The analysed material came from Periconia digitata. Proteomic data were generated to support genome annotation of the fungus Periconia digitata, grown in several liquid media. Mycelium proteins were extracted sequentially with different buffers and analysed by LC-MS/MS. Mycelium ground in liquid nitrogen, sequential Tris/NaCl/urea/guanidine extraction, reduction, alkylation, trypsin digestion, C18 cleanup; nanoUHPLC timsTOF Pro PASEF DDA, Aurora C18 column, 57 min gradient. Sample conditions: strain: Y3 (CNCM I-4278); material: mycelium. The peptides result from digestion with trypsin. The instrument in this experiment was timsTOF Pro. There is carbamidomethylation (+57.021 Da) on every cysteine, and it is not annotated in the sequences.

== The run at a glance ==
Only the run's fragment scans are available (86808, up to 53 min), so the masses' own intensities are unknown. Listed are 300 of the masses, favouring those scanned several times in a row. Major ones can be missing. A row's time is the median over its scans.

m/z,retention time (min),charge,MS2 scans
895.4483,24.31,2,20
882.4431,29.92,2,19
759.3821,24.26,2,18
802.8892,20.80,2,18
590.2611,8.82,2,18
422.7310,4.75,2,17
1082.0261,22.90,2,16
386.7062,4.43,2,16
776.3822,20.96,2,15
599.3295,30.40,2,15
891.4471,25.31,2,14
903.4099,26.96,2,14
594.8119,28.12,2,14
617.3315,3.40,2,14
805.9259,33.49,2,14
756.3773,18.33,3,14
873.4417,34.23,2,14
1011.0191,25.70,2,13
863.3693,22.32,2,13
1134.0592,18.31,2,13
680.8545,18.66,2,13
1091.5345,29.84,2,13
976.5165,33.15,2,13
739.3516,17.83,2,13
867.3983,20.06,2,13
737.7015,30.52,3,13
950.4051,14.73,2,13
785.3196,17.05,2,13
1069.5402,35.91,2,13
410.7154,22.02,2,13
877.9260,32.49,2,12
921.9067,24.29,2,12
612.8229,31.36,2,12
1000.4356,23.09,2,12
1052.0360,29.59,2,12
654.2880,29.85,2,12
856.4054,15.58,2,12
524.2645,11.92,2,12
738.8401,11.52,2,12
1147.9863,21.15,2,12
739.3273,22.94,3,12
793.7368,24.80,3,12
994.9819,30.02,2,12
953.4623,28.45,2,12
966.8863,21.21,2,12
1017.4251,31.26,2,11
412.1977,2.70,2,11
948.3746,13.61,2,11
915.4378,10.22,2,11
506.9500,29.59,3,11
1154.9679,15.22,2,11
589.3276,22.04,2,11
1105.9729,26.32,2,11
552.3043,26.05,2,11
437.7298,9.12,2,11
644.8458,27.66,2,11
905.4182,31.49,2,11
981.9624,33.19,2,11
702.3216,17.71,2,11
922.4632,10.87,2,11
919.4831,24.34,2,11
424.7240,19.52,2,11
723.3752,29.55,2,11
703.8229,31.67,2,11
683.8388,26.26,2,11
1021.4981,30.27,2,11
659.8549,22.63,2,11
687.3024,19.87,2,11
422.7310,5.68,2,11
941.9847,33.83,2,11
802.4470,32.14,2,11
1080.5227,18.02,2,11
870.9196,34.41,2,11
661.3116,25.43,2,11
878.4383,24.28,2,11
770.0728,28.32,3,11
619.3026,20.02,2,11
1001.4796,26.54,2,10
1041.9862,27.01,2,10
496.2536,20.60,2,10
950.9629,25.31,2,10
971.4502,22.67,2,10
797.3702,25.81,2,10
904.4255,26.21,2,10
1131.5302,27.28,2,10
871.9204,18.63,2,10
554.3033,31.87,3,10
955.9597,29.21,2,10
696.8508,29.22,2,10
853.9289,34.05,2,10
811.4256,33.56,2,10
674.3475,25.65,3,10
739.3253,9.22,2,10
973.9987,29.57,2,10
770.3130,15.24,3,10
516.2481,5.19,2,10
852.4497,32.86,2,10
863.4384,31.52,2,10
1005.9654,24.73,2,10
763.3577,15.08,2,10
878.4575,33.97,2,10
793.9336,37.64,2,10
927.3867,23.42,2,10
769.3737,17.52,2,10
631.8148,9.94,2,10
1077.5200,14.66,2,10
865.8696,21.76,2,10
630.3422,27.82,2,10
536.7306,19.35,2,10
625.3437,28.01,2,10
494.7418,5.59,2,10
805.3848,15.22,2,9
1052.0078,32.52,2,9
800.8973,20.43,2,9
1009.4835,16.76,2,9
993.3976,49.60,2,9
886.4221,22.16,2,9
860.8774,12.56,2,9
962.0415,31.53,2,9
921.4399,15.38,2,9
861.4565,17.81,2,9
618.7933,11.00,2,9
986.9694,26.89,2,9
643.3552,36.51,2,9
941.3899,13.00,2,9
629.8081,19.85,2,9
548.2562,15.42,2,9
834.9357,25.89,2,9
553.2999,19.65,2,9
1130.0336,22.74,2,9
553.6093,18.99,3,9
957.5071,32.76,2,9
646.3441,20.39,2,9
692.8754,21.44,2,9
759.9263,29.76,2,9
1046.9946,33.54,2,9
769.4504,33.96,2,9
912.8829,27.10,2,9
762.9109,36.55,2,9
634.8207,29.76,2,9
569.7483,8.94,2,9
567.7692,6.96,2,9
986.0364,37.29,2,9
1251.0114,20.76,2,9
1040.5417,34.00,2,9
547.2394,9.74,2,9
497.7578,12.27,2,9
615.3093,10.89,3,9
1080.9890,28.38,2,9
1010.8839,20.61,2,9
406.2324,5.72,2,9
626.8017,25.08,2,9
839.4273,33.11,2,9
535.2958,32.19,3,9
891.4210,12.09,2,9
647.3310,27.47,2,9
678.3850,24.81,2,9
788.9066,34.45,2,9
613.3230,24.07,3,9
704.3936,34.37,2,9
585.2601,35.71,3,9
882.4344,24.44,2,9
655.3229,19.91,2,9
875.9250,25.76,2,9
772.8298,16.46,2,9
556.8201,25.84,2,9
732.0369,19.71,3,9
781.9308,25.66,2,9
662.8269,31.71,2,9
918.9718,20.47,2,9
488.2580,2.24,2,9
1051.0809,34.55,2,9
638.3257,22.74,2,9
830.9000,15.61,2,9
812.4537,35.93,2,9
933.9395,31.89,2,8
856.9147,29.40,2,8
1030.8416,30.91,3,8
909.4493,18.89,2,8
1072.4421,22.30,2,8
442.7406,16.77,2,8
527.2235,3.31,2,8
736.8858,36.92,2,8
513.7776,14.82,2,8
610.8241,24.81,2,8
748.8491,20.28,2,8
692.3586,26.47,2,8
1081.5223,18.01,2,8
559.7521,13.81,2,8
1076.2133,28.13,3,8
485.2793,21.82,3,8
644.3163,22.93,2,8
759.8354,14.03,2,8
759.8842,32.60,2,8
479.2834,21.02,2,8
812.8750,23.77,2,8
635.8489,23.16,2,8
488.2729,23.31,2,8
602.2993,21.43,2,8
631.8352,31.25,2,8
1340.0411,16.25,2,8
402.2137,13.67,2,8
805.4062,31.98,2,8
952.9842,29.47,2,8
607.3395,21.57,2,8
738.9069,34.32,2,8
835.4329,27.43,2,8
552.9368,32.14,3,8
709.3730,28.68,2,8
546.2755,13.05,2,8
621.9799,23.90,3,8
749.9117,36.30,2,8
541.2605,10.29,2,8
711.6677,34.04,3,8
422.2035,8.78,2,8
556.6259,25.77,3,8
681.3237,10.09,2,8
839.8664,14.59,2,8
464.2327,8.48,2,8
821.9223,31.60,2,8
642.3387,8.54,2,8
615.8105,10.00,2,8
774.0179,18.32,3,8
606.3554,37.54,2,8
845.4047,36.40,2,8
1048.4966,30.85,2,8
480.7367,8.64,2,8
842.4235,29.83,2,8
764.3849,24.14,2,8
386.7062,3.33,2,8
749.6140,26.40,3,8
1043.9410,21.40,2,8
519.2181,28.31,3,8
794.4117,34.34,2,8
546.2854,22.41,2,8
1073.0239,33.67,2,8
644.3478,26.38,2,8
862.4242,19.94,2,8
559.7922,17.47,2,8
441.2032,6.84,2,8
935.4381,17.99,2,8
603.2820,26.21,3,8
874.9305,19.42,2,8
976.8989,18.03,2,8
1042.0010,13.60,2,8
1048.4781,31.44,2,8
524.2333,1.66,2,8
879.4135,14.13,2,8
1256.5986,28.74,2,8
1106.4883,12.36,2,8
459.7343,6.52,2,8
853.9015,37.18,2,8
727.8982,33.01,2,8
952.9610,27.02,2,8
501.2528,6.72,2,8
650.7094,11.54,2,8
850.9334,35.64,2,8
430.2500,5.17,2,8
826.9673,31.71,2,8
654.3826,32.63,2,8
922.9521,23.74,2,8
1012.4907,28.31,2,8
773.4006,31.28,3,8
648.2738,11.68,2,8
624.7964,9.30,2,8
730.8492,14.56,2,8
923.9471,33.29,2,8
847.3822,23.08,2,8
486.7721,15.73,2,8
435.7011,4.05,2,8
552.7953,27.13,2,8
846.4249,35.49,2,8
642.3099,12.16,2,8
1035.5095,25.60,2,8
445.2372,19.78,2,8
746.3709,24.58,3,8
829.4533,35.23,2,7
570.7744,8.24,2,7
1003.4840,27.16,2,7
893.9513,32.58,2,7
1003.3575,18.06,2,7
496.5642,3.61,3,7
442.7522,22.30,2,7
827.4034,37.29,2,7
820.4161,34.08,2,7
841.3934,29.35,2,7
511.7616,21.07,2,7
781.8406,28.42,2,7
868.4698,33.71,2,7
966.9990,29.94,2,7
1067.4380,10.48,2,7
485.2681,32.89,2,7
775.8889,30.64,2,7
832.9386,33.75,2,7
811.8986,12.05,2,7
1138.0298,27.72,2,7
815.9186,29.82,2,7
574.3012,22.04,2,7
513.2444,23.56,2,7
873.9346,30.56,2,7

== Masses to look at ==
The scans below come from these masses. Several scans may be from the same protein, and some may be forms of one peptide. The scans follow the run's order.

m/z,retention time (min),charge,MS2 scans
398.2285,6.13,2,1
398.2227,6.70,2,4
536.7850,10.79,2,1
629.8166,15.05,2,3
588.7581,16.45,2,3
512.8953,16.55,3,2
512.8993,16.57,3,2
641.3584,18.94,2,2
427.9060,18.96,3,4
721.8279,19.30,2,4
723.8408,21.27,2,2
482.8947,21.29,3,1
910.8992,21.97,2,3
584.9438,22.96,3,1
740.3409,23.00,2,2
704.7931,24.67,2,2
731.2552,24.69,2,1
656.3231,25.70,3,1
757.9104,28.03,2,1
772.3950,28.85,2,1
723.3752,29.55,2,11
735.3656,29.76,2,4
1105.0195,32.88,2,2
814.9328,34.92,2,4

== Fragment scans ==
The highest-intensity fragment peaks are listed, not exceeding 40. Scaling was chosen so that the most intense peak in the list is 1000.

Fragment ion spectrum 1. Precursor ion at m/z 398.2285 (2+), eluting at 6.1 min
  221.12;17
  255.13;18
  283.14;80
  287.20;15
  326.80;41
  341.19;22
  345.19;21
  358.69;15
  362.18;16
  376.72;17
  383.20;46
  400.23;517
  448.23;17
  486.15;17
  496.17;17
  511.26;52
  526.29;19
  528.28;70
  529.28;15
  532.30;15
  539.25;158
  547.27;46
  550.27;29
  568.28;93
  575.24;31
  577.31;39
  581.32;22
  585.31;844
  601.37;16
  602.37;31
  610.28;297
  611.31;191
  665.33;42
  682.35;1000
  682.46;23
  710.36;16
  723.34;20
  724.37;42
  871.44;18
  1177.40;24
Top hit: LPGQPAGR, probability 85%
Source protein: BAR domain-containing protein (PDIGIT_LOCUS10668, A0A9W4UKB9)
What each peak is:
y4 400.23
y5 528.28
y6 585.31
y7 682.35
y4-NH3 383.20
y5-NH3 511.26
y6-NH3 568.28
y7-NH3 665.33

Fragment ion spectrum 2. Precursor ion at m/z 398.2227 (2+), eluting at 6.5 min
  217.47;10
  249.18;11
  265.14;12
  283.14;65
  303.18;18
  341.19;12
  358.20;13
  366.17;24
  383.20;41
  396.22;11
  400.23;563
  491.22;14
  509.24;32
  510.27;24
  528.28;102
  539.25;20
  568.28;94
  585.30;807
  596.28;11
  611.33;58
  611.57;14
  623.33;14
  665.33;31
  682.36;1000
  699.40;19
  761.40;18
The same precursor as scan 1 and at about the same time. Shared peaks include that scan's y4, y5, y6 and y7.
Top hit: LPGQPAGR, probability 95%
Source protein: BAR domain-containing protein (PDIGIT_LOCUS10668, A0A9W4UKB9)
What each peak is:
y4 400.23
y5 528.28
y6 585.30
y7 682.36
b4 396.22
y4-NH3 383.20
y6-NH3 568.28
y7-NH3 665.33
int(PGQ) 283.14

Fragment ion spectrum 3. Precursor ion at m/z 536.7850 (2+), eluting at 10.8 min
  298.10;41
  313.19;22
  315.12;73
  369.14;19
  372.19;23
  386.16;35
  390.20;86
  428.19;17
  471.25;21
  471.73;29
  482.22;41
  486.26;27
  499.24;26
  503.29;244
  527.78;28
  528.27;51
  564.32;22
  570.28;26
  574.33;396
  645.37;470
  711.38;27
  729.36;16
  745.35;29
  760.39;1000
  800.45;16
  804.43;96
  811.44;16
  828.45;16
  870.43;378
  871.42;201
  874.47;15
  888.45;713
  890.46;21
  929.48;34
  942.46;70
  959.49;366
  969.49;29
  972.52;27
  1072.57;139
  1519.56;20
Top hit: LAQDAAIQSR, probability 99%
Source protein: BAR domain-containing protein (PDIGIT_LOCUS10668, A0A9W4UKB9)
What each peak is:
y3 390.20
y4 503.29
y5 574.33
y6 645.37
y7 760.39
y8 888.45
y9 959.49
b3 313.19
b5 499.24
b6 570.28
b8 811.44
y3-H2O 372.19
y4-NH3 486.26
y8-H2O 870.43
y8-NH3 871.42
y9-NH3 942.46
y9-H2O 2+ 471.25
y9-NH3 2+ 471.73
b5-NH3 482.22
precursor-H2O 2+ 527.78
precursor-NH3 2+ 528.27
precursor 1072.57
int(AQDA) 386.16

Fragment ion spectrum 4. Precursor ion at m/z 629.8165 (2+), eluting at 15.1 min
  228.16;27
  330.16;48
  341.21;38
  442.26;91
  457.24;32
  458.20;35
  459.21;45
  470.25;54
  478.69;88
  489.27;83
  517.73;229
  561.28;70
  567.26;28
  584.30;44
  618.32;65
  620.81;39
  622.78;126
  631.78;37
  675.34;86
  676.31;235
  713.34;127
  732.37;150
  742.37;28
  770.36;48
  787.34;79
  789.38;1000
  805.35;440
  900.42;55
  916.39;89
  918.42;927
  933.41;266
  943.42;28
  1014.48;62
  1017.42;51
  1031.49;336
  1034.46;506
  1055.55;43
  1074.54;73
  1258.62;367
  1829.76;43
Top hit: GGIIEGGGEASGVR, probability 90%
Source protein: TAP42-like protein (PDIGIT_LOCUS5582, A0A9W4XTS4)
What each peak is:
y5 489.27
y6 618.32
y7 675.34
y8 732.37
y9 789.38
y10 918.42
y11 1031.49
b4 341.21
b5 470.25
b7 584.30
b9 770.36
y10-H2O 900.42
y11-NH3 1014.48
a5 442.26
a9 742.37
precursor-H2O 2+ 620.81
precursor 1258.62

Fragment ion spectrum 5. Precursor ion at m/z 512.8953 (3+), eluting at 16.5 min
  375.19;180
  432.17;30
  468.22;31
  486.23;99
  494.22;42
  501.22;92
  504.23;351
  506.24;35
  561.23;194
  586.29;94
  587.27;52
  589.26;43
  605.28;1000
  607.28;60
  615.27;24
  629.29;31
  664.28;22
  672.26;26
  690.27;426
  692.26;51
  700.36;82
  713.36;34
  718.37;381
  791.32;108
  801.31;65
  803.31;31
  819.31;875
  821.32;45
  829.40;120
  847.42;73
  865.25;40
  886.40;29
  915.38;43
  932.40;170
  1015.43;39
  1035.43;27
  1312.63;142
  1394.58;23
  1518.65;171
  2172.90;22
Top hit: KDGMEEELTEEAR, probability 99%
Source protein: BAR domain-containing protein (PDIGIT_LOCUS10668, A0A9W4UKB9)
What each peak is:
y3 375.19
y4 504.23
y5 605.28
y6 718.37
y7 847.42
b5 561.23
b6 690.27
b7 819.31
b8 932.40
y4-H2O 486.23
y5-H2O 587.27
y6-H2O 700.36
y7-H2O 829.40
b6-H2O 672.26
b7-H2O 801.31
b8-NH3 915.38
b9-H2O 1015.43
a7 791.32

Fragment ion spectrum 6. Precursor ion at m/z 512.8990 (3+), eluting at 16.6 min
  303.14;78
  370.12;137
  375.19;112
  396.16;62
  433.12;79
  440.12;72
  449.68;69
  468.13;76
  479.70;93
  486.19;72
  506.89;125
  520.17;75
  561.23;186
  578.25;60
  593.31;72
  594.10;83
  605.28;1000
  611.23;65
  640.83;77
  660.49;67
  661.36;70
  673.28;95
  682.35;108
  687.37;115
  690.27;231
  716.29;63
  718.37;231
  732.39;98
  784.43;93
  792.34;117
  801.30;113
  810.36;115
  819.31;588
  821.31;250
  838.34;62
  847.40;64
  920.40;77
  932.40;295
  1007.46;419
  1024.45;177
Same precursor as scan 5 and at about the same time. Recurring here: scan 5's b5, b6, b7, b8, y3, y5, y6 and y7.
Top hit: KDGMEEELTEEAR, probability 90%
Source protein: BAR domain-containing protein (PDIGIT_LOCUS10668, A0A9W4UKB9)
What each peak is:
y3 375.19
y5 605.28
y5 2+ 303.14
y6 718.37
y7 847.40
b5 561.23
b6 690.27
b7 819.31
b8 932.40
b7-H2O 801.30
b12-NH3 2+ 673.28
precursor-H2O 3+ 506.89

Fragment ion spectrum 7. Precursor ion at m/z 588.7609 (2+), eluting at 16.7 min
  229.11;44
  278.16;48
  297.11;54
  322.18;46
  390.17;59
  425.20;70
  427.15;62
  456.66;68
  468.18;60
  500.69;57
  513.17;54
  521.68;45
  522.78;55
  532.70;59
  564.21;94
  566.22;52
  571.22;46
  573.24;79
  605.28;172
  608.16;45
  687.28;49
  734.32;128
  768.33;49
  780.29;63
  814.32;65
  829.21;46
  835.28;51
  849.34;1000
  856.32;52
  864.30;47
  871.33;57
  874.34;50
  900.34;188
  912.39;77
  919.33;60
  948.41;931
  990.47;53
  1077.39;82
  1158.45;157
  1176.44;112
Top hit: EVVDEDDLDK, probability 99%
Source protein: TAP42-like protein (PDIGIT_LOCUS5582, A0A9W4XTS4)
What each peak is:
y5 605.28
y6 734.32
y7 849.34
y8 948.41
b2 229.11
b6 687.28
b4-H2O 425.20

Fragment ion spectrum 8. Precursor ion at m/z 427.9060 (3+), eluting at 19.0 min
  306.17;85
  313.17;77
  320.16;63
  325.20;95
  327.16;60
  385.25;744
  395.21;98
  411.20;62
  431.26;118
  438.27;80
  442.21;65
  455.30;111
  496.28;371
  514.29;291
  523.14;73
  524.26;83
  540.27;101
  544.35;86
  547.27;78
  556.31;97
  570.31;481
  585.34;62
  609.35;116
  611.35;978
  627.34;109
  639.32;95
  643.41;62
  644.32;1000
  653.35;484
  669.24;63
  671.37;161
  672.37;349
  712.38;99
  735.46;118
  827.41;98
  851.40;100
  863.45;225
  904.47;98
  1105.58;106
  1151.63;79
Top hit: KNVLDTPEPLR, probability 99%
Source protein: BAR domain-containing protein (PDIGIT_LOCUS10668, A0A9W4UKB9)
What each peak is:
y3 385.25
y4 514.29
y5 611.35
y5 2+ 306.17
y6 712.38
y7 827.41
b4 455.30
b5 570.31
b6 671.37
y4-H2O 496.28
b4-NH3 438.27
b6-H2O 653.35

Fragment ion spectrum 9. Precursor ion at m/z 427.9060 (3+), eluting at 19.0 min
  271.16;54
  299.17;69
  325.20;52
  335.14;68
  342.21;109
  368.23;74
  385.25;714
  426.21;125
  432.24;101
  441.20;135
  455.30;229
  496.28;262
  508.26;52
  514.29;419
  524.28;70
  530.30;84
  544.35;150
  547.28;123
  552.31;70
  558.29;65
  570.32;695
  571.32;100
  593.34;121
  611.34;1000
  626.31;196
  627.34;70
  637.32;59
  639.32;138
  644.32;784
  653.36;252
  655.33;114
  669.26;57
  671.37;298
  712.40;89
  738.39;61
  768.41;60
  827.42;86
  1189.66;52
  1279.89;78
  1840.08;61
Same precursor as scan 8 and at about the same time. The peaks in common include scan 8's b4, b5, b6, y3, y4, y5, y6 and y7.
Top hit: KNVLDTPEPLR, probability 99%
Source protein: BAR domain-containing protein (PDIGIT_LOCUS10668, A0A9W4UKB9)
What each peak is:
y3 385.25
y4 514.29
y5 611.34
y6 712.40
y7 827.42
b3 342.21
b4 455.30
b5 570.32
b6 671.37
b7 768.41
y3-NH3 368.23
y4-H2O 496.28
y5-H2O 593.34
b5-H2O 552.31
b6-H2O 653.36

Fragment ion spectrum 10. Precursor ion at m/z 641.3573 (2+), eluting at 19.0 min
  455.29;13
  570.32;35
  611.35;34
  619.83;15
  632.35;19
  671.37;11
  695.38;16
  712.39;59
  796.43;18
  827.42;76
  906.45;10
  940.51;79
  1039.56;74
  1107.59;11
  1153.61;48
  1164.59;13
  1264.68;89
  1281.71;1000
Same neutral mass as scan 8, at another charge and at about the same time. The peaks in common include scan 8's b4, b5, b6, y5, y6 and y7.
Top hit: KNVLDTPEPLR, probability 99%
Source protein: BAR domain-containing protein (PDIGIT_LOCUS10668, A0A9W4UKB9)
What each peak is:
y5 611.35
y6 712.39
y7 827.42
y8 940.51
y9 1039.56
y10 1153.61
b4 455.29
b5 570.32
b6 671.37
b10 1107.59
precursor-H2O 2+ 632.35
precursor 1281.71

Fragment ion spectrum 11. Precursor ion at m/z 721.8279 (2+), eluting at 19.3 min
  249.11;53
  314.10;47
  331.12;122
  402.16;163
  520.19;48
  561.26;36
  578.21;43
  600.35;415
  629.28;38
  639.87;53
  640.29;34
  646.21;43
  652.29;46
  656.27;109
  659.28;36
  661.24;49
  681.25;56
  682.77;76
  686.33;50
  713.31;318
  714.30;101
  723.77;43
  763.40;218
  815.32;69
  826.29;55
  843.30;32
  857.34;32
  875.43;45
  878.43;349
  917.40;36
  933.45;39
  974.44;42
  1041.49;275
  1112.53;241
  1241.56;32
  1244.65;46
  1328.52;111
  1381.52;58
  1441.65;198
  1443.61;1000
Top hit: SNEAYDYPTNIR, probability 99%
Source protein: BAR domain-containing protein (PDIGIT_LOCUS10668, A0A9W4UKB9)
What each peak is:
y5 600.35
y6 763.40
y7 878.43
y8 1041.49
y9 1112.53
y10 1241.56
b3 331.12
b4 402.16
b7 843.30
b3-NH3 314.10
b7-NH3 826.29
a7 815.32
precursor-NH3 2+ 713.31

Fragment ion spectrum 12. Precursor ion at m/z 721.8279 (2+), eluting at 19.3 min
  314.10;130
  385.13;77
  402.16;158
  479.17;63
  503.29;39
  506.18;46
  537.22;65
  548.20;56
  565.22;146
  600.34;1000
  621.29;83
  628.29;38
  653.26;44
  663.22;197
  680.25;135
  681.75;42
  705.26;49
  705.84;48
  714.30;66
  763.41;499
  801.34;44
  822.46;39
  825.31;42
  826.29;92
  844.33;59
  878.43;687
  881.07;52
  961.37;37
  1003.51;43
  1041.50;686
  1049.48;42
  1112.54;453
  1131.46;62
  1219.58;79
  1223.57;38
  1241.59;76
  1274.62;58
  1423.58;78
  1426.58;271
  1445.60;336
Same precursor as scan 11 and at about the same time. Recurring here: scan 11's b4, y5, y6, y7, y8 and y9.
Top hit: SNEAYDYPTNIR, probability 99%
Source protein: BAR domain-containing protein (PDIGIT_LOCUS10668, A0A9W4UKB9)
What each peak is:
y4 503.29
y5 600.34
y6 763.41
y7 878.43
y8 1041.50
y9 1112.54
y10 1241.59
y10 2+ 621.29
b4 402.16
b5 565.22
b6 680.25
y10-H2O 1223.57
b3-NH3 314.10
b4-NH3 385.13
b5-NH3 548.20
b6-NH3 663.22
b7-H2O 825.31
b7-NH3 826.29
a5 537.22

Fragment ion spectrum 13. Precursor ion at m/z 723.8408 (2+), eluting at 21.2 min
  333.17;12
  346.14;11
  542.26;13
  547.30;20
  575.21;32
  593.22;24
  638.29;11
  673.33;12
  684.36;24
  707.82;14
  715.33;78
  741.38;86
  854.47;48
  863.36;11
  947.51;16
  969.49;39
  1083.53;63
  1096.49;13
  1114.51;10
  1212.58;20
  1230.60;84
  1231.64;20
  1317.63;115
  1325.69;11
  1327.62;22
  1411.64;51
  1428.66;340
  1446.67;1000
Top hit: ESFNDLGHTIGEK, probability 99%
Source protein: BAR domain-containing protein (PDIGIT_LOCUS10668, A0A9W4UKB9)
What each peak is:
y3 333.17
y5 547.30
y6 684.36
y7 741.38
y8 854.47
y9 969.49
y10 1083.53
y11 1230.60
y12 1317.63
b5 593.22
b10 1114.51
b3-H2O 346.14
b5-H2O 575.21
b10-H2O 1096.49
precursor-NH3 2+ 715.33
precursor 1446.67

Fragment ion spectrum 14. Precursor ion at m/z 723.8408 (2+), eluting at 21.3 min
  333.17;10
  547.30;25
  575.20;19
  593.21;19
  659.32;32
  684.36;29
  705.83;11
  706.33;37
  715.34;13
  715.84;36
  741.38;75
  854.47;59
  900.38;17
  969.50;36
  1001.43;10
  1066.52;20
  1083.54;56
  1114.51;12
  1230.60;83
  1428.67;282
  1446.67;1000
The same precursor as scan 13 and at about the same time. Recurring here: that scan's y3, y5, y6, y7, y8, y9, y10 and y11.
Top hit: ESFNDLGHTIGEK, probability 99%
Source protein: BAR domain-containing protein (PDIGIT_LOCUS10668, A0A9W4UKB9)
What each peak is:
y3 333.17
y5 547.30
y6 684.36
y7 741.38
y8 854.47
y9 969.50
y10 1083.54
y11 1230.60
y12 2+ 659.32
b5 593.21
b8 900.38
b9 1001.43
b10 1114.51
y10-NH3 1066.52
b5-H2O 575.20
precursor-NH3 2+ 715.34
precursor 1446.67

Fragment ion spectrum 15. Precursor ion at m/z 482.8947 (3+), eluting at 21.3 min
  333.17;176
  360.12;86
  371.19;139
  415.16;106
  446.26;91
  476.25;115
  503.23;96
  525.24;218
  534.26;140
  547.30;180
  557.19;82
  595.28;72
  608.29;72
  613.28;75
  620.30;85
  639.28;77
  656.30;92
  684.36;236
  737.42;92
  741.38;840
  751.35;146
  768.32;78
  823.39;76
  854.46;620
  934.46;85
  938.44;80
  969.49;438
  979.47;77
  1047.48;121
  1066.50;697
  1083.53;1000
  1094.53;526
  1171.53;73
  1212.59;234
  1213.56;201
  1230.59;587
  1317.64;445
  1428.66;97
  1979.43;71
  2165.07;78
Same neutral mass as scan 13, at another charge and at about the same time. Recurring here: scan 13's y5, y6, y7, y8, y9, y10, y11 and y12.
Top hit: ESFNDLGHTIGEK, probability 99%
Source protein: BAR domain-containing protein (PDIGIT_LOCUS10668, A0A9W4UKB9)
What each peak is:
y3 333.17
y4 446.26
y5 547.30
y6 684.36
y7 741.38
y7 2+ 371.19
y8 854.46
y9 969.49
y10 1083.53
y11 1230.59
y12 1317.64
b11 1171.53
y9-H2O 2+ 476.25
y10-NH3 1066.50
y11-H2O 1212.59
y11-NH3 1213.56

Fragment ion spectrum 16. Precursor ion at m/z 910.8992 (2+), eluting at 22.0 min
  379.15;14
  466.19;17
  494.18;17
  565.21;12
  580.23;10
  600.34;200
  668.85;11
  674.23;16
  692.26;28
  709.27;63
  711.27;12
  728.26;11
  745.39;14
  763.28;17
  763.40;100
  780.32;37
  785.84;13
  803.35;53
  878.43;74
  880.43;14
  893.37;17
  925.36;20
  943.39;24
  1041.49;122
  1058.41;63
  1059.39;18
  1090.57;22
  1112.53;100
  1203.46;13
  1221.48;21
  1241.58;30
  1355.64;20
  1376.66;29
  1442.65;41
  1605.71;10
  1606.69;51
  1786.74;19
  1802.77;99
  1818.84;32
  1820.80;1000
Compared with scan 11, the neutral mass is about 378.14 Da heavier. Recurring here: scan 11's y5, y6, y7, y8 and y9. Shifted by that mass: scan 11's b3 to 709.27 (b6 here).
Top hit: SQYSNEAYDYPTNIR, probability 99%
Source protein: BAR domain-containing protein (PDIGIT_LOCUS10668, A0A9W4UKB9)
What each peak is:
y5 600.34
y6 763.40
y7 878.43
y8 1041.49
y9 1112.53
y10 1241.58
y11 1355.64
y12 1442.65
y13 1605.71
y13 2+ 803.35
b3 379.15
b4 466.19
b5 580.23
b6 709.27
b7 780.32
b8 943.39
b9 1058.41
b10 1221.48
y6-H2O 745.39
b6-NH3 692.26
b7-NH3 763.28
b8-H2O 925.36
b10-H2O 1203.46
precursor 1820.80
int(YSNE) 494.18

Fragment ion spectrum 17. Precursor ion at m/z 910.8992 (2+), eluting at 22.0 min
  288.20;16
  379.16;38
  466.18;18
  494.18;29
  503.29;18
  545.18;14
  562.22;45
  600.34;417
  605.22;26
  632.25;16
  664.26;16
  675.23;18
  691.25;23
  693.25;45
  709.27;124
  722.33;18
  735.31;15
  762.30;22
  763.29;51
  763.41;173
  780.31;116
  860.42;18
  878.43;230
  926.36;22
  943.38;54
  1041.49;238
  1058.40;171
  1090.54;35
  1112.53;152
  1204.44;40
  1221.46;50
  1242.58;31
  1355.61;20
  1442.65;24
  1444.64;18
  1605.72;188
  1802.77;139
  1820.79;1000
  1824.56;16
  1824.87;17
The same precursor as scan 16 and at about the same time. Shared peaks include that scan's y5, y6, y7, y8, y9, y11, y12 and y13.
Top hit: SQYSNEAYDYPTNIR, probability 99%
Source protein: BAR domain-containing protein (PDIGIT_LOCUS10668, A0A9W4UKB9)
What each peak is:
y2 288.20
y4 503.29
y5 600.34
y6 763.41
y7 878.43
y8 1041.49
y9 1112.53
y11 1355.61
y12 1442.65
y13 1605.72
b3 379.16
b4 466.18
b6 709.27
b7 780.31
b8 943.38
b9 1058.40
b10 1221.46
y7-H2O 860.42
b5-H2O 562.22
b7-H2O 762.30
b7-NH3 763.29
b10-NH3 1204.44
precursor 1820.79
int(YSNE) 494.18

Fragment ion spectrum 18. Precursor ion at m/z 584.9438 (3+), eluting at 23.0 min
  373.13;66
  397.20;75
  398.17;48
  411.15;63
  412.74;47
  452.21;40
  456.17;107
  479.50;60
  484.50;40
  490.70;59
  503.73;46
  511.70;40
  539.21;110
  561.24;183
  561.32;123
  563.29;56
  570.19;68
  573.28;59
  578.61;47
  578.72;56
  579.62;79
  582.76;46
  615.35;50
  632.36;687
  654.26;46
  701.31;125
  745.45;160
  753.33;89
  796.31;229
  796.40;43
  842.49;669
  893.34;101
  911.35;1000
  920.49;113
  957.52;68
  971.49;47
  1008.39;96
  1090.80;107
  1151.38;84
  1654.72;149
Top hit: SGEHAGAGEDPLATALEK, probability 90%
Source protein: BAR domain-containing protein (PDIGIT_LOCUS10668, A0A9W4UKB9)
What each peak is:
y5 561.32
y6 632.36
y7 745.45
y8 842.49
y9 957.52
b4 411.15
b6 539.21
b9 796.31
b10 911.35
b10 2+ 456.17
b11 1008.39
b12 2+ 561.24
y8-H2O 2+ 412.74
y11-H2O 2+ 563.29
y16-NH3 2+ 796.40
b10-H2O 893.34
int(AGED) 373.13
int(DPLA) 397.20

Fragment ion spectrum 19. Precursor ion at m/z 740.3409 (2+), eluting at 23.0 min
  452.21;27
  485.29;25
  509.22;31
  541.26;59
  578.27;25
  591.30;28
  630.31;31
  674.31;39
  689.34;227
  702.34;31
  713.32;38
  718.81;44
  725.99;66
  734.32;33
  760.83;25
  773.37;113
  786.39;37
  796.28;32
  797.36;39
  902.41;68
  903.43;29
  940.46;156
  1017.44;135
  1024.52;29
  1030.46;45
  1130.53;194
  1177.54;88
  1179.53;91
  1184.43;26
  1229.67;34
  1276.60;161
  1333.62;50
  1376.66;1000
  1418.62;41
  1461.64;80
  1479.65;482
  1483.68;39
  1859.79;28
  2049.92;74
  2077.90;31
Top hit: SKIEQAEDEFVGQ, probability 80%
Source protein: BAR domain-containing protein (PDIGIT_LOCUS10668, A0A9W4UKB9), if the peptide is right
What each peak is:
b7 786.39
b9 1030.46
b10 1177.54
b11 1276.60
b12 1333.62

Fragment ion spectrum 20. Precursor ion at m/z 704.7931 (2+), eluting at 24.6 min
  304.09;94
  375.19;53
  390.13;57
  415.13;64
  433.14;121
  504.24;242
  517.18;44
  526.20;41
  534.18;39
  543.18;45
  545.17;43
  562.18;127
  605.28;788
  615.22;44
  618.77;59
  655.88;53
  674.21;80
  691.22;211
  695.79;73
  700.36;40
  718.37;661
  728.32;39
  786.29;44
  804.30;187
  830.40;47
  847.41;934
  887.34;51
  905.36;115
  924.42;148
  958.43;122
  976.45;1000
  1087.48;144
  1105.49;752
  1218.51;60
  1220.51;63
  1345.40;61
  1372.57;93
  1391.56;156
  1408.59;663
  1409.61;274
Against scan 5, this peptide measures about 128.09 Da lighter. Shared peaks include scan 5's y3, y4, y5, y6 and y7. Moved by the same mass: scan 5's b5 to 433.14 (b4 here), b6 to 562.18 (b5 here), b7 to 691.22 (b6 here), b8 to 804.30 (b7 here).
Top hit: DGMEEELTEEAR, probability 99%
Source protein: BAR domain-containing protein (PDIGIT_LOCUS10668, A0A9W4UKB9)
What each peak is:
y3 375.19
y4 504.24
y5 605.28
y6 718.37
y7 847.41
y8 976.45
y9 1105.49
y10 2+ 618.77
b3 304.09
b4 433.14
b5 562.18
b6 691.22
b7 804.30
y6-H2O 700.36
y8-H2O 958.43
y9-H2O 1087.48
y10-H2O 1218.51
b4-H2O 415.13
b7-H2O 786.29
b8-H2O 887.34
a5 534.18
precursor-H2O 2+ 695.79
precursor 1408.59
int(MEE) 390.13

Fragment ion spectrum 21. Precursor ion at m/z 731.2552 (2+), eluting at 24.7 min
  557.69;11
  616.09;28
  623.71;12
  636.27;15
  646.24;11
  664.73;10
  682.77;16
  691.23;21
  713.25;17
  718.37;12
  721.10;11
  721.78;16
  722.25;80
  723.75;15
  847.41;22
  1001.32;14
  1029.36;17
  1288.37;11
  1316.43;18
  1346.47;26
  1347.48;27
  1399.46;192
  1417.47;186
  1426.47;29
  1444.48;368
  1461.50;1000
Top hit: DGMEEELTEEAR plus an iron(III) ion in place of three protons (+52.911 Da), site not determined, probability 40%
Source protein: BAR domain-containing protein (PDIGIT_LOCUS10668, A0A9W4UKB9), if the peptide is right
What each peak is:
y6 718.37
y7 847.41
y8 1029.36
y11 1346.47
y11-H2O 2+ 664.73
precursor-H2O 2+ 722.25
precursor 1461.50
y11 13C 1347.48

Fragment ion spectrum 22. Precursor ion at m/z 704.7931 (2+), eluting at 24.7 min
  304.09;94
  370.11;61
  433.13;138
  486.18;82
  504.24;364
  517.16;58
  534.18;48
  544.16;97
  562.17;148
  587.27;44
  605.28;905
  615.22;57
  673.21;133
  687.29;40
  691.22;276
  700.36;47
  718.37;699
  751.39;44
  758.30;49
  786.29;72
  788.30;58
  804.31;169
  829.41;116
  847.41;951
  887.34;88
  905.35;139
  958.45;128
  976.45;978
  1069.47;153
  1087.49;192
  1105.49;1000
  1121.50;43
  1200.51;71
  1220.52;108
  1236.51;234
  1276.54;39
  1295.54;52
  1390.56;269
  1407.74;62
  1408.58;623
The same precursor as scan 20 and at about the same time. Shared peaks include that scan's b6, b7, y4, y5, y6, y7, y8 and y9.
Top hit: DGMEEELTEEAR, probability 99%
Source protein: BAR domain-containing protein (PDIGIT_LOCUS10668, A0A9W4UKB9)
What each peak is:
y4 504.24
y5 605.28
y6 718.37
y7 847.41
y8 976.45
y9 1105.49
b3 304.09
b4 433.13
b5 562.17
b6 691.22
b7 804.31
b8 905.35
y5-H2O 587.27
y6-H2O 700.36
y7-H2O 829.41
y8-H2O 958.45
y9-H2O 1087.49
y11-NH3 1276.54
b5-H2O 544.16
b6-H2O 673.21
b7-H2O 786.29
b8-H2O 887.34
precursor 1408.58

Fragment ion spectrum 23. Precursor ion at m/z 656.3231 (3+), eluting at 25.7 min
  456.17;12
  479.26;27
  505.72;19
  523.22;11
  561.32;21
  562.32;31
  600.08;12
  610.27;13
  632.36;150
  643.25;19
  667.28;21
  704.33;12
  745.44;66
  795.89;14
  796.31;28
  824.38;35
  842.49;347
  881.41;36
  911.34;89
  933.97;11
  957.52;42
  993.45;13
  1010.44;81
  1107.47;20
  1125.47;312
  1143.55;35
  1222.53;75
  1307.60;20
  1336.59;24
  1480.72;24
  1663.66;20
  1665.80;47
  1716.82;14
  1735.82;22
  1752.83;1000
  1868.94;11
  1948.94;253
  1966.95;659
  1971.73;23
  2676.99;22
Compared with scan 18, this peptide measures about 214.14 Da heavier. The peaks in common include that scan's y5, y6, y7, y8 and y9. Shifted by that mass: that scan's b9 to 1010.44 (b11 here), b10 to 1125.47 (b12 here), b11 to 1222.53 (b13 here).
Top hit: TLSGEHAGAGEDPLATALEK, probability 90%
Source protein: BAR domain-containing protein (PDIGIT_LOCUS10668, A0A9W4UKB9)
What each peak is:
y5 561.32
y6 632.36
y7 745.44
y8 842.49
y9 957.52
y9 2+ 479.26
y17 1665.80
y18 1752.83
b9 824.38
b10 881.41
b11 1010.44
b11 2+ 505.72
b12 1125.47
b13 1222.53
y16-H2O 2+ 795.89
y18-NH3 1735.82
b12-H2O 1107.47
precursor 1966.95

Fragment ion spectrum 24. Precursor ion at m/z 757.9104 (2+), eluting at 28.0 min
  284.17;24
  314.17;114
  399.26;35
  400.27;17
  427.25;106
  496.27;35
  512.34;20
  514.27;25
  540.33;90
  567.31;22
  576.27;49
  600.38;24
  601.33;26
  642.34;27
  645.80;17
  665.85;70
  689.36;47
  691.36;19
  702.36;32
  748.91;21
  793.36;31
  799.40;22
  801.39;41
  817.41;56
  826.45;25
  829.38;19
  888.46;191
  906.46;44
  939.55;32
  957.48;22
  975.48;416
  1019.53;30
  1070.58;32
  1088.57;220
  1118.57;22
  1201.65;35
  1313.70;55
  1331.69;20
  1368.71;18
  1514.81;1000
Top hit: LAELISAQLEYHK, probability 99%
Source protein: BAR domain-containing protein (PDIGIT_LOCUS10668, A0A9W4UKB9)
What each peak is:
y2 284.17
y4 576.27
y5 689.36
y6 817.41
y7 888.46
y8 975.48
y9 1088.57
y10 1201.65
y10 2+ 601.33
y11 2+ 665.85
b3 314.17
b4 427.25
b5 540.33
b8 826.45
b9 939.55
b12 1368.71
y6-H2O 799.40
y8-H2O 957.48
y9-H2O 1070.58
a4 399.26
a5 512.34
precursor-H2O 2+ 748.91
precursor 1514.81

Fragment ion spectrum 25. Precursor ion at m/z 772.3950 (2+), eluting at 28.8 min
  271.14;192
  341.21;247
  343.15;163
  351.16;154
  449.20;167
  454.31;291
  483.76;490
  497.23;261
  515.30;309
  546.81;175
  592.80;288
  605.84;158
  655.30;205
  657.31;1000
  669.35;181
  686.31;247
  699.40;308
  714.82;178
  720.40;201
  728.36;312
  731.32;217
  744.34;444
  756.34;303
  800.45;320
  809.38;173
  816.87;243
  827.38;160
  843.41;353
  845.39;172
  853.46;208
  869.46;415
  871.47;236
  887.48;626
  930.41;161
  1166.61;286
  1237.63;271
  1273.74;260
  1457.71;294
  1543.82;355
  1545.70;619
Top hit: VQLLSSATSPAEAQAA, probability 90%
Source protein: BAR domain-containing protein (PDIGIT_LOCUS10668, A0A9W4UKB9)
What each peak is:
y7 657.31
y8 744.34
y9 845.39
b3 341.21
b7 699.40
b8 800.45
b9 887.48
y3-H2O 271.14
y4-NH3 343.15
y9-H2O 827.38
b9-H2O 869.46
b12-H2O 1166.61
b13-H2O 1237.63
int(PAEAQ) 497.23

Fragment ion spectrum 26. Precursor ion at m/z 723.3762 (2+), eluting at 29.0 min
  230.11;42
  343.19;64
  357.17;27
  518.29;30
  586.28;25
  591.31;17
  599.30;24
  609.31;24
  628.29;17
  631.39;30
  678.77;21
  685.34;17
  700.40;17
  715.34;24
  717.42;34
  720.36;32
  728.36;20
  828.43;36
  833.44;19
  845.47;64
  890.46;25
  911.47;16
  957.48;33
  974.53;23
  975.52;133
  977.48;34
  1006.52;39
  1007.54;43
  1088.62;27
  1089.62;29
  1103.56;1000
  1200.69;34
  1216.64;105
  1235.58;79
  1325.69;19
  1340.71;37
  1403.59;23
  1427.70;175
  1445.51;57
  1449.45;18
Top hit: TQLPPDYIELEK, probability 90%
Source protein: BAR domain-containing protein (PDIGIT_LOCUS10668, A0A9W4UKB9)
What each peak is:
y4 518.29
y8 1006.52
y9 1103.56
y10 1216.64
b2 230.11
b3 343.19
int(PPDYI) 586.28
Another precursor seems to contribute: NELLEQSITLQR, 2+, precursor 722.39. Ions: b3 357.17, b5 599.30, y6 717.42, y7 845.47, y10 1200.69

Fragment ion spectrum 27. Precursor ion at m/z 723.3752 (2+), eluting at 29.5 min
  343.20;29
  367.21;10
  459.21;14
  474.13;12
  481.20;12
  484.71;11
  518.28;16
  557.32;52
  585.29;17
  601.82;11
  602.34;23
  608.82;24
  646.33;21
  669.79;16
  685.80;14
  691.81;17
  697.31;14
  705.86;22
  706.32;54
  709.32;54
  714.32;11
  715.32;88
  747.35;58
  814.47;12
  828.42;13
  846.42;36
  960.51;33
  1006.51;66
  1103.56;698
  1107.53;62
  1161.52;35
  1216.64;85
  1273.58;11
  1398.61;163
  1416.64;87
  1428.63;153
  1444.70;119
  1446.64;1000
The same precursor as scan 26. Shared peaks include scan 26's b3, y4, y8, y9 and y10.
Top hit: TQLPPDYIELEK, probability 90%
Source protein: BAR domain-containing protein (PDIGIT_LOCUS10668, A0A9W4UKB9)
What each peak is:
y4 518.28
y8 1006.51
y9 1103.56
y10 1216.64
y10 2+ 608.82
b3 343.20
int(PPDYIE) 715.32

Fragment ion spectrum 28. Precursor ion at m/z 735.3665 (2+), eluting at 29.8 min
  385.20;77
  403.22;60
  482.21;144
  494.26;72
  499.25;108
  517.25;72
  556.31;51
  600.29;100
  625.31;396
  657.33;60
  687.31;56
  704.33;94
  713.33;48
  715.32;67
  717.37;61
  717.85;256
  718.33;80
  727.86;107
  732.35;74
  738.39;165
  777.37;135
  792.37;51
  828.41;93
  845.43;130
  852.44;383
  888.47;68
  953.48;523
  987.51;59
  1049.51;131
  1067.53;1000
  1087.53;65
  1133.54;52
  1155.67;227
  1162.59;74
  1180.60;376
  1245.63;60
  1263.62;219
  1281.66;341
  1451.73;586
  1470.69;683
Top hit: STTLNTNIMFATR, probability 99%
Source protein: BAR domain-containing protein (PDIGIT_LOCUS10668, A0A9W4UKB9)
What each peak is:
y4 494.26
y5 625.31
y6 738.39
y7 852.44
y8 953.48
y9 1067.53
y10 1180.60
y11 1281.66
b4 403.22
b5 517.25
b7 732.35
b8 845.43
y9-H2O 1049.51
y10-H2O 1162.59
b4-H2O 385.20
b5-H2O 499.25
b6-H2O 600.29
b7-NH3 715.32
b8-NH3 828.41

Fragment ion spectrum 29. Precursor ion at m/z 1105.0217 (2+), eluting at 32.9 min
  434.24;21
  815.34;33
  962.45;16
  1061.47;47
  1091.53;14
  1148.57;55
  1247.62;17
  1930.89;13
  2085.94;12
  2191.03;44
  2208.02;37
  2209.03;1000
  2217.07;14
Top hit: IEQAEDEFVGQTEEAVGVMK, probability 90%
Source protein: BAR domain-containing protein (PDIGIT_LOCUS10668, A0A9W4UKB9)
What each peak is:
y4 434.24
y10 1091.53
y11 1148.57
y12 1247.62
b7 815.34
b9 1061.47
precursor 2209.03

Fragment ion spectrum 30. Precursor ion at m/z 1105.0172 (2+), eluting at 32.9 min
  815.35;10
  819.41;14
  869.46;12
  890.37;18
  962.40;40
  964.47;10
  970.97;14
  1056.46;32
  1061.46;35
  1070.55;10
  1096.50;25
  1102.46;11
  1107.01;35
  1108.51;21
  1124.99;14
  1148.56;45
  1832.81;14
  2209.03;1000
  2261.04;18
Same precursor as scan 29 and at about the same time. Shared peaks include scan 29's b7, b9 and y11.
Top hit: IEQAEDEFVGQTEEAVGVMK, probability 60%
Source protein: BAR domain-containing protein (PDIGIT_LOCUS10668, A0A9W4UKB9), if the peptide is right
What each peak is:
y11 1148.56
b7 815.35
b8 962.40
b9 1061.46
b17 1832.81
precursor-NH3 2+ 1096.50
precursor 2209.03

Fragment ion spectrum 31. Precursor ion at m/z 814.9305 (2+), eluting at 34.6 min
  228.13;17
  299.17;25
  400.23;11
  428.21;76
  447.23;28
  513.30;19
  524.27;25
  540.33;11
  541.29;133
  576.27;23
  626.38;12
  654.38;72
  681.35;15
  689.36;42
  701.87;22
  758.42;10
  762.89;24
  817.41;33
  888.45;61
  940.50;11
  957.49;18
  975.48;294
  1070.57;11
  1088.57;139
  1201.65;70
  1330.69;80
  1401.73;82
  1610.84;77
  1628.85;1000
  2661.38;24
Relative to scan 24, this peptide measures about 114.04 Da heavier. Shared peaks include scan 24's y4, y5, y6, y7, y8, y9 and y10. Shifted by that mass: that scan's b3 to 428.21 (b4 here), b4 to 541.29 (b5 here), b5 to 654.38 (b6 here), b8 to 940.50 (b9 here).
Top hit: NLAELISAQLEYHK, probability 99%
Source protein: BAR domain-containing protein (PDIGIT_LOCUS10668, A0A9W4UKB9)
What each peak is:
y3 447.23
y4 576.27
y5 689.36
y6 817.41
y7 888.45
y8 975.48
y9 1088.57
y10 1201.65
y11 1330.69
y12 1401.73
b3 299.17
b4 428.21
b5 541.29
b6 654.38
b9 940.50
y9-H2O 1070.57
b5-NH3 524.27
a5 513.30
a6 626.38
precursor 1628.85

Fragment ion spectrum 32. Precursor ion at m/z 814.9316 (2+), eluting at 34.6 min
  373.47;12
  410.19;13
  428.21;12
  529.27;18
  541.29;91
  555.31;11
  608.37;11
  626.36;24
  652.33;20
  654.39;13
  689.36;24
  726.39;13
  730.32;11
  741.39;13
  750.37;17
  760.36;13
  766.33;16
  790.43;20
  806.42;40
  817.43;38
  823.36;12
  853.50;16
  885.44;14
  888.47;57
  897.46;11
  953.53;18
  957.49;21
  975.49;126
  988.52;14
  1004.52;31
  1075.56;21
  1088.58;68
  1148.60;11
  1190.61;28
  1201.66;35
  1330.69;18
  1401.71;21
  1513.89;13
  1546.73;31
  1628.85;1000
Same precursor as scan 31 and at about the same time. The peaks in common include scan 31's b6, y5, y6, y7, y8, y9, y10 and y11.
Top hit: NLAELISAQLEYHK, probability 99%
Source protein: BAR domain-containing protein (PDIGIT_LOCUS10668, A0A9W4UKB9)
What each peak is:
y5 689.36
y6 817.43
y7 888.47
y8 975.49
y9 1088.58
y10 1201.66
y11 1330.69
b4 428.21
b5 541.29
b6 654.39
y8-H2O 957.49
precursor-NH3 2+ 806.42

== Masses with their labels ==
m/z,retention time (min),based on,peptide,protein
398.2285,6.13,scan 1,LPGQPAGR,BAR domain-containing protein (A0A9W4UKB9)
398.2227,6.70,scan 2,LPGQPAGR,BAR domain-containing protein (A0A9W4UKB9)
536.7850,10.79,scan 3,LAQDAAIQSR,BAR domain-containing protein (A0A9W4UKB9)
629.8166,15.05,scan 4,GGIIEGGGEASGVR,TAP42-like protein (A0A9W4XTS4)
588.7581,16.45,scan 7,EVVDEDDLDK,TAP42-like protein (A0A9W4XTS4)
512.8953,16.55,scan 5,KDGMEEELTEEAR,BAR domain-containing protein (A0A9W4UKB9)
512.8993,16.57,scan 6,KDGMEEELTEEAR,BAR domain-containing protein (A0A9W4UKB9)
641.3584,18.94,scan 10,KNVLDTPEPLR,BAR domain-containing protein (A0A9W4UKB9)
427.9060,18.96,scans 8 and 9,KNVLDTPEPLR,BAR domain-containing protein (A0A9W4UKB9)
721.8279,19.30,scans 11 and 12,SNEAYDYPTNIR,BAR domain-containing protein (A0A9W4UKB9)
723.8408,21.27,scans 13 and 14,ESFNDLGHTIGEK,BAR domain-containing protein (A0A9W4UKB9)
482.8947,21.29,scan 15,ESFNDLGHTIGEK,BAR domain-containing protein (A0A9W4UKB9)
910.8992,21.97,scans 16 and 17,SQYSNEAYDYPTNIR,BAR domain-containing protein (A0A9W4UKB9)
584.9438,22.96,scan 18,SGEHAGAGEDPLATALEK,BAR domain-containing protein (A0A9W4UKB9)
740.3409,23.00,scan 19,SKIEQAEDEFVGQ (uncertain),"BAR domain-containing protein (A0A9W4UKB9), if the peptide is right"
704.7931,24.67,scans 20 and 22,DGMEEELTEEAR,BAR domain-containing protein (A0A9W4UKB9)
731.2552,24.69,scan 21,DGMEEELTEEAR + an iron(III) ion in place of three protons (+52.911 Da) (site open) (only a guess),"BAR domain-containing protein (A0A9W4UKB9), if the peptide is right"
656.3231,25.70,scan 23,TLSGEHAGAGEDPLATALEK,BAR domain-containing protein (A0A9W4UKB9)
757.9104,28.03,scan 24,LAELISAQLEYHK,BAR domain-containing protein (A0A9W4UKB9)
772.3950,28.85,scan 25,VQLLSSATSPAEAQAA,BAR domain-containing protein (A0A9W4UKB9)
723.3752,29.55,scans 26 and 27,TQLPPDYIELEK,BAR domain-containing protein (A0A9W4UKB9)
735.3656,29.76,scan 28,STTLNTNIMFATR,BAR domain-containing protein (A0A9W4UKB9)
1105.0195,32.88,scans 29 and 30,IEQAEDEFVGQTEEAVGVMK,BAR domain-containing protein (A0A9W4UKB9)
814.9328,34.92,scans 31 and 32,NLAELISAQLEYHK,BAR domain-containing protein (A0A9W4UKB9)

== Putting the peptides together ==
- Scans 1, 2, 3, 5, 6, 8, 9, 10, 11, 12, 13, 14, 15, 16, 17, 18, 20, 22, 23, 24, 25, 26, 27, 28, 29, 31 and 32: 16 peptides of BAR domain-containing protein (PDIGIT_LOCUS10668, A0A9W4UKB9). These scans cover residues 80-91, 108-151, 179-198, 211-220, 226-238, 264-284 and 287-330 of its 360 residues. Scans 19, 21 and 30 may belong here too.
- Scans 4 and 7: 2 peptides of TAP42-like protein (PDIGIT_LOCUS5582, A0A9W4XTS4). These scans cover residues 311-334 of its 363 residues.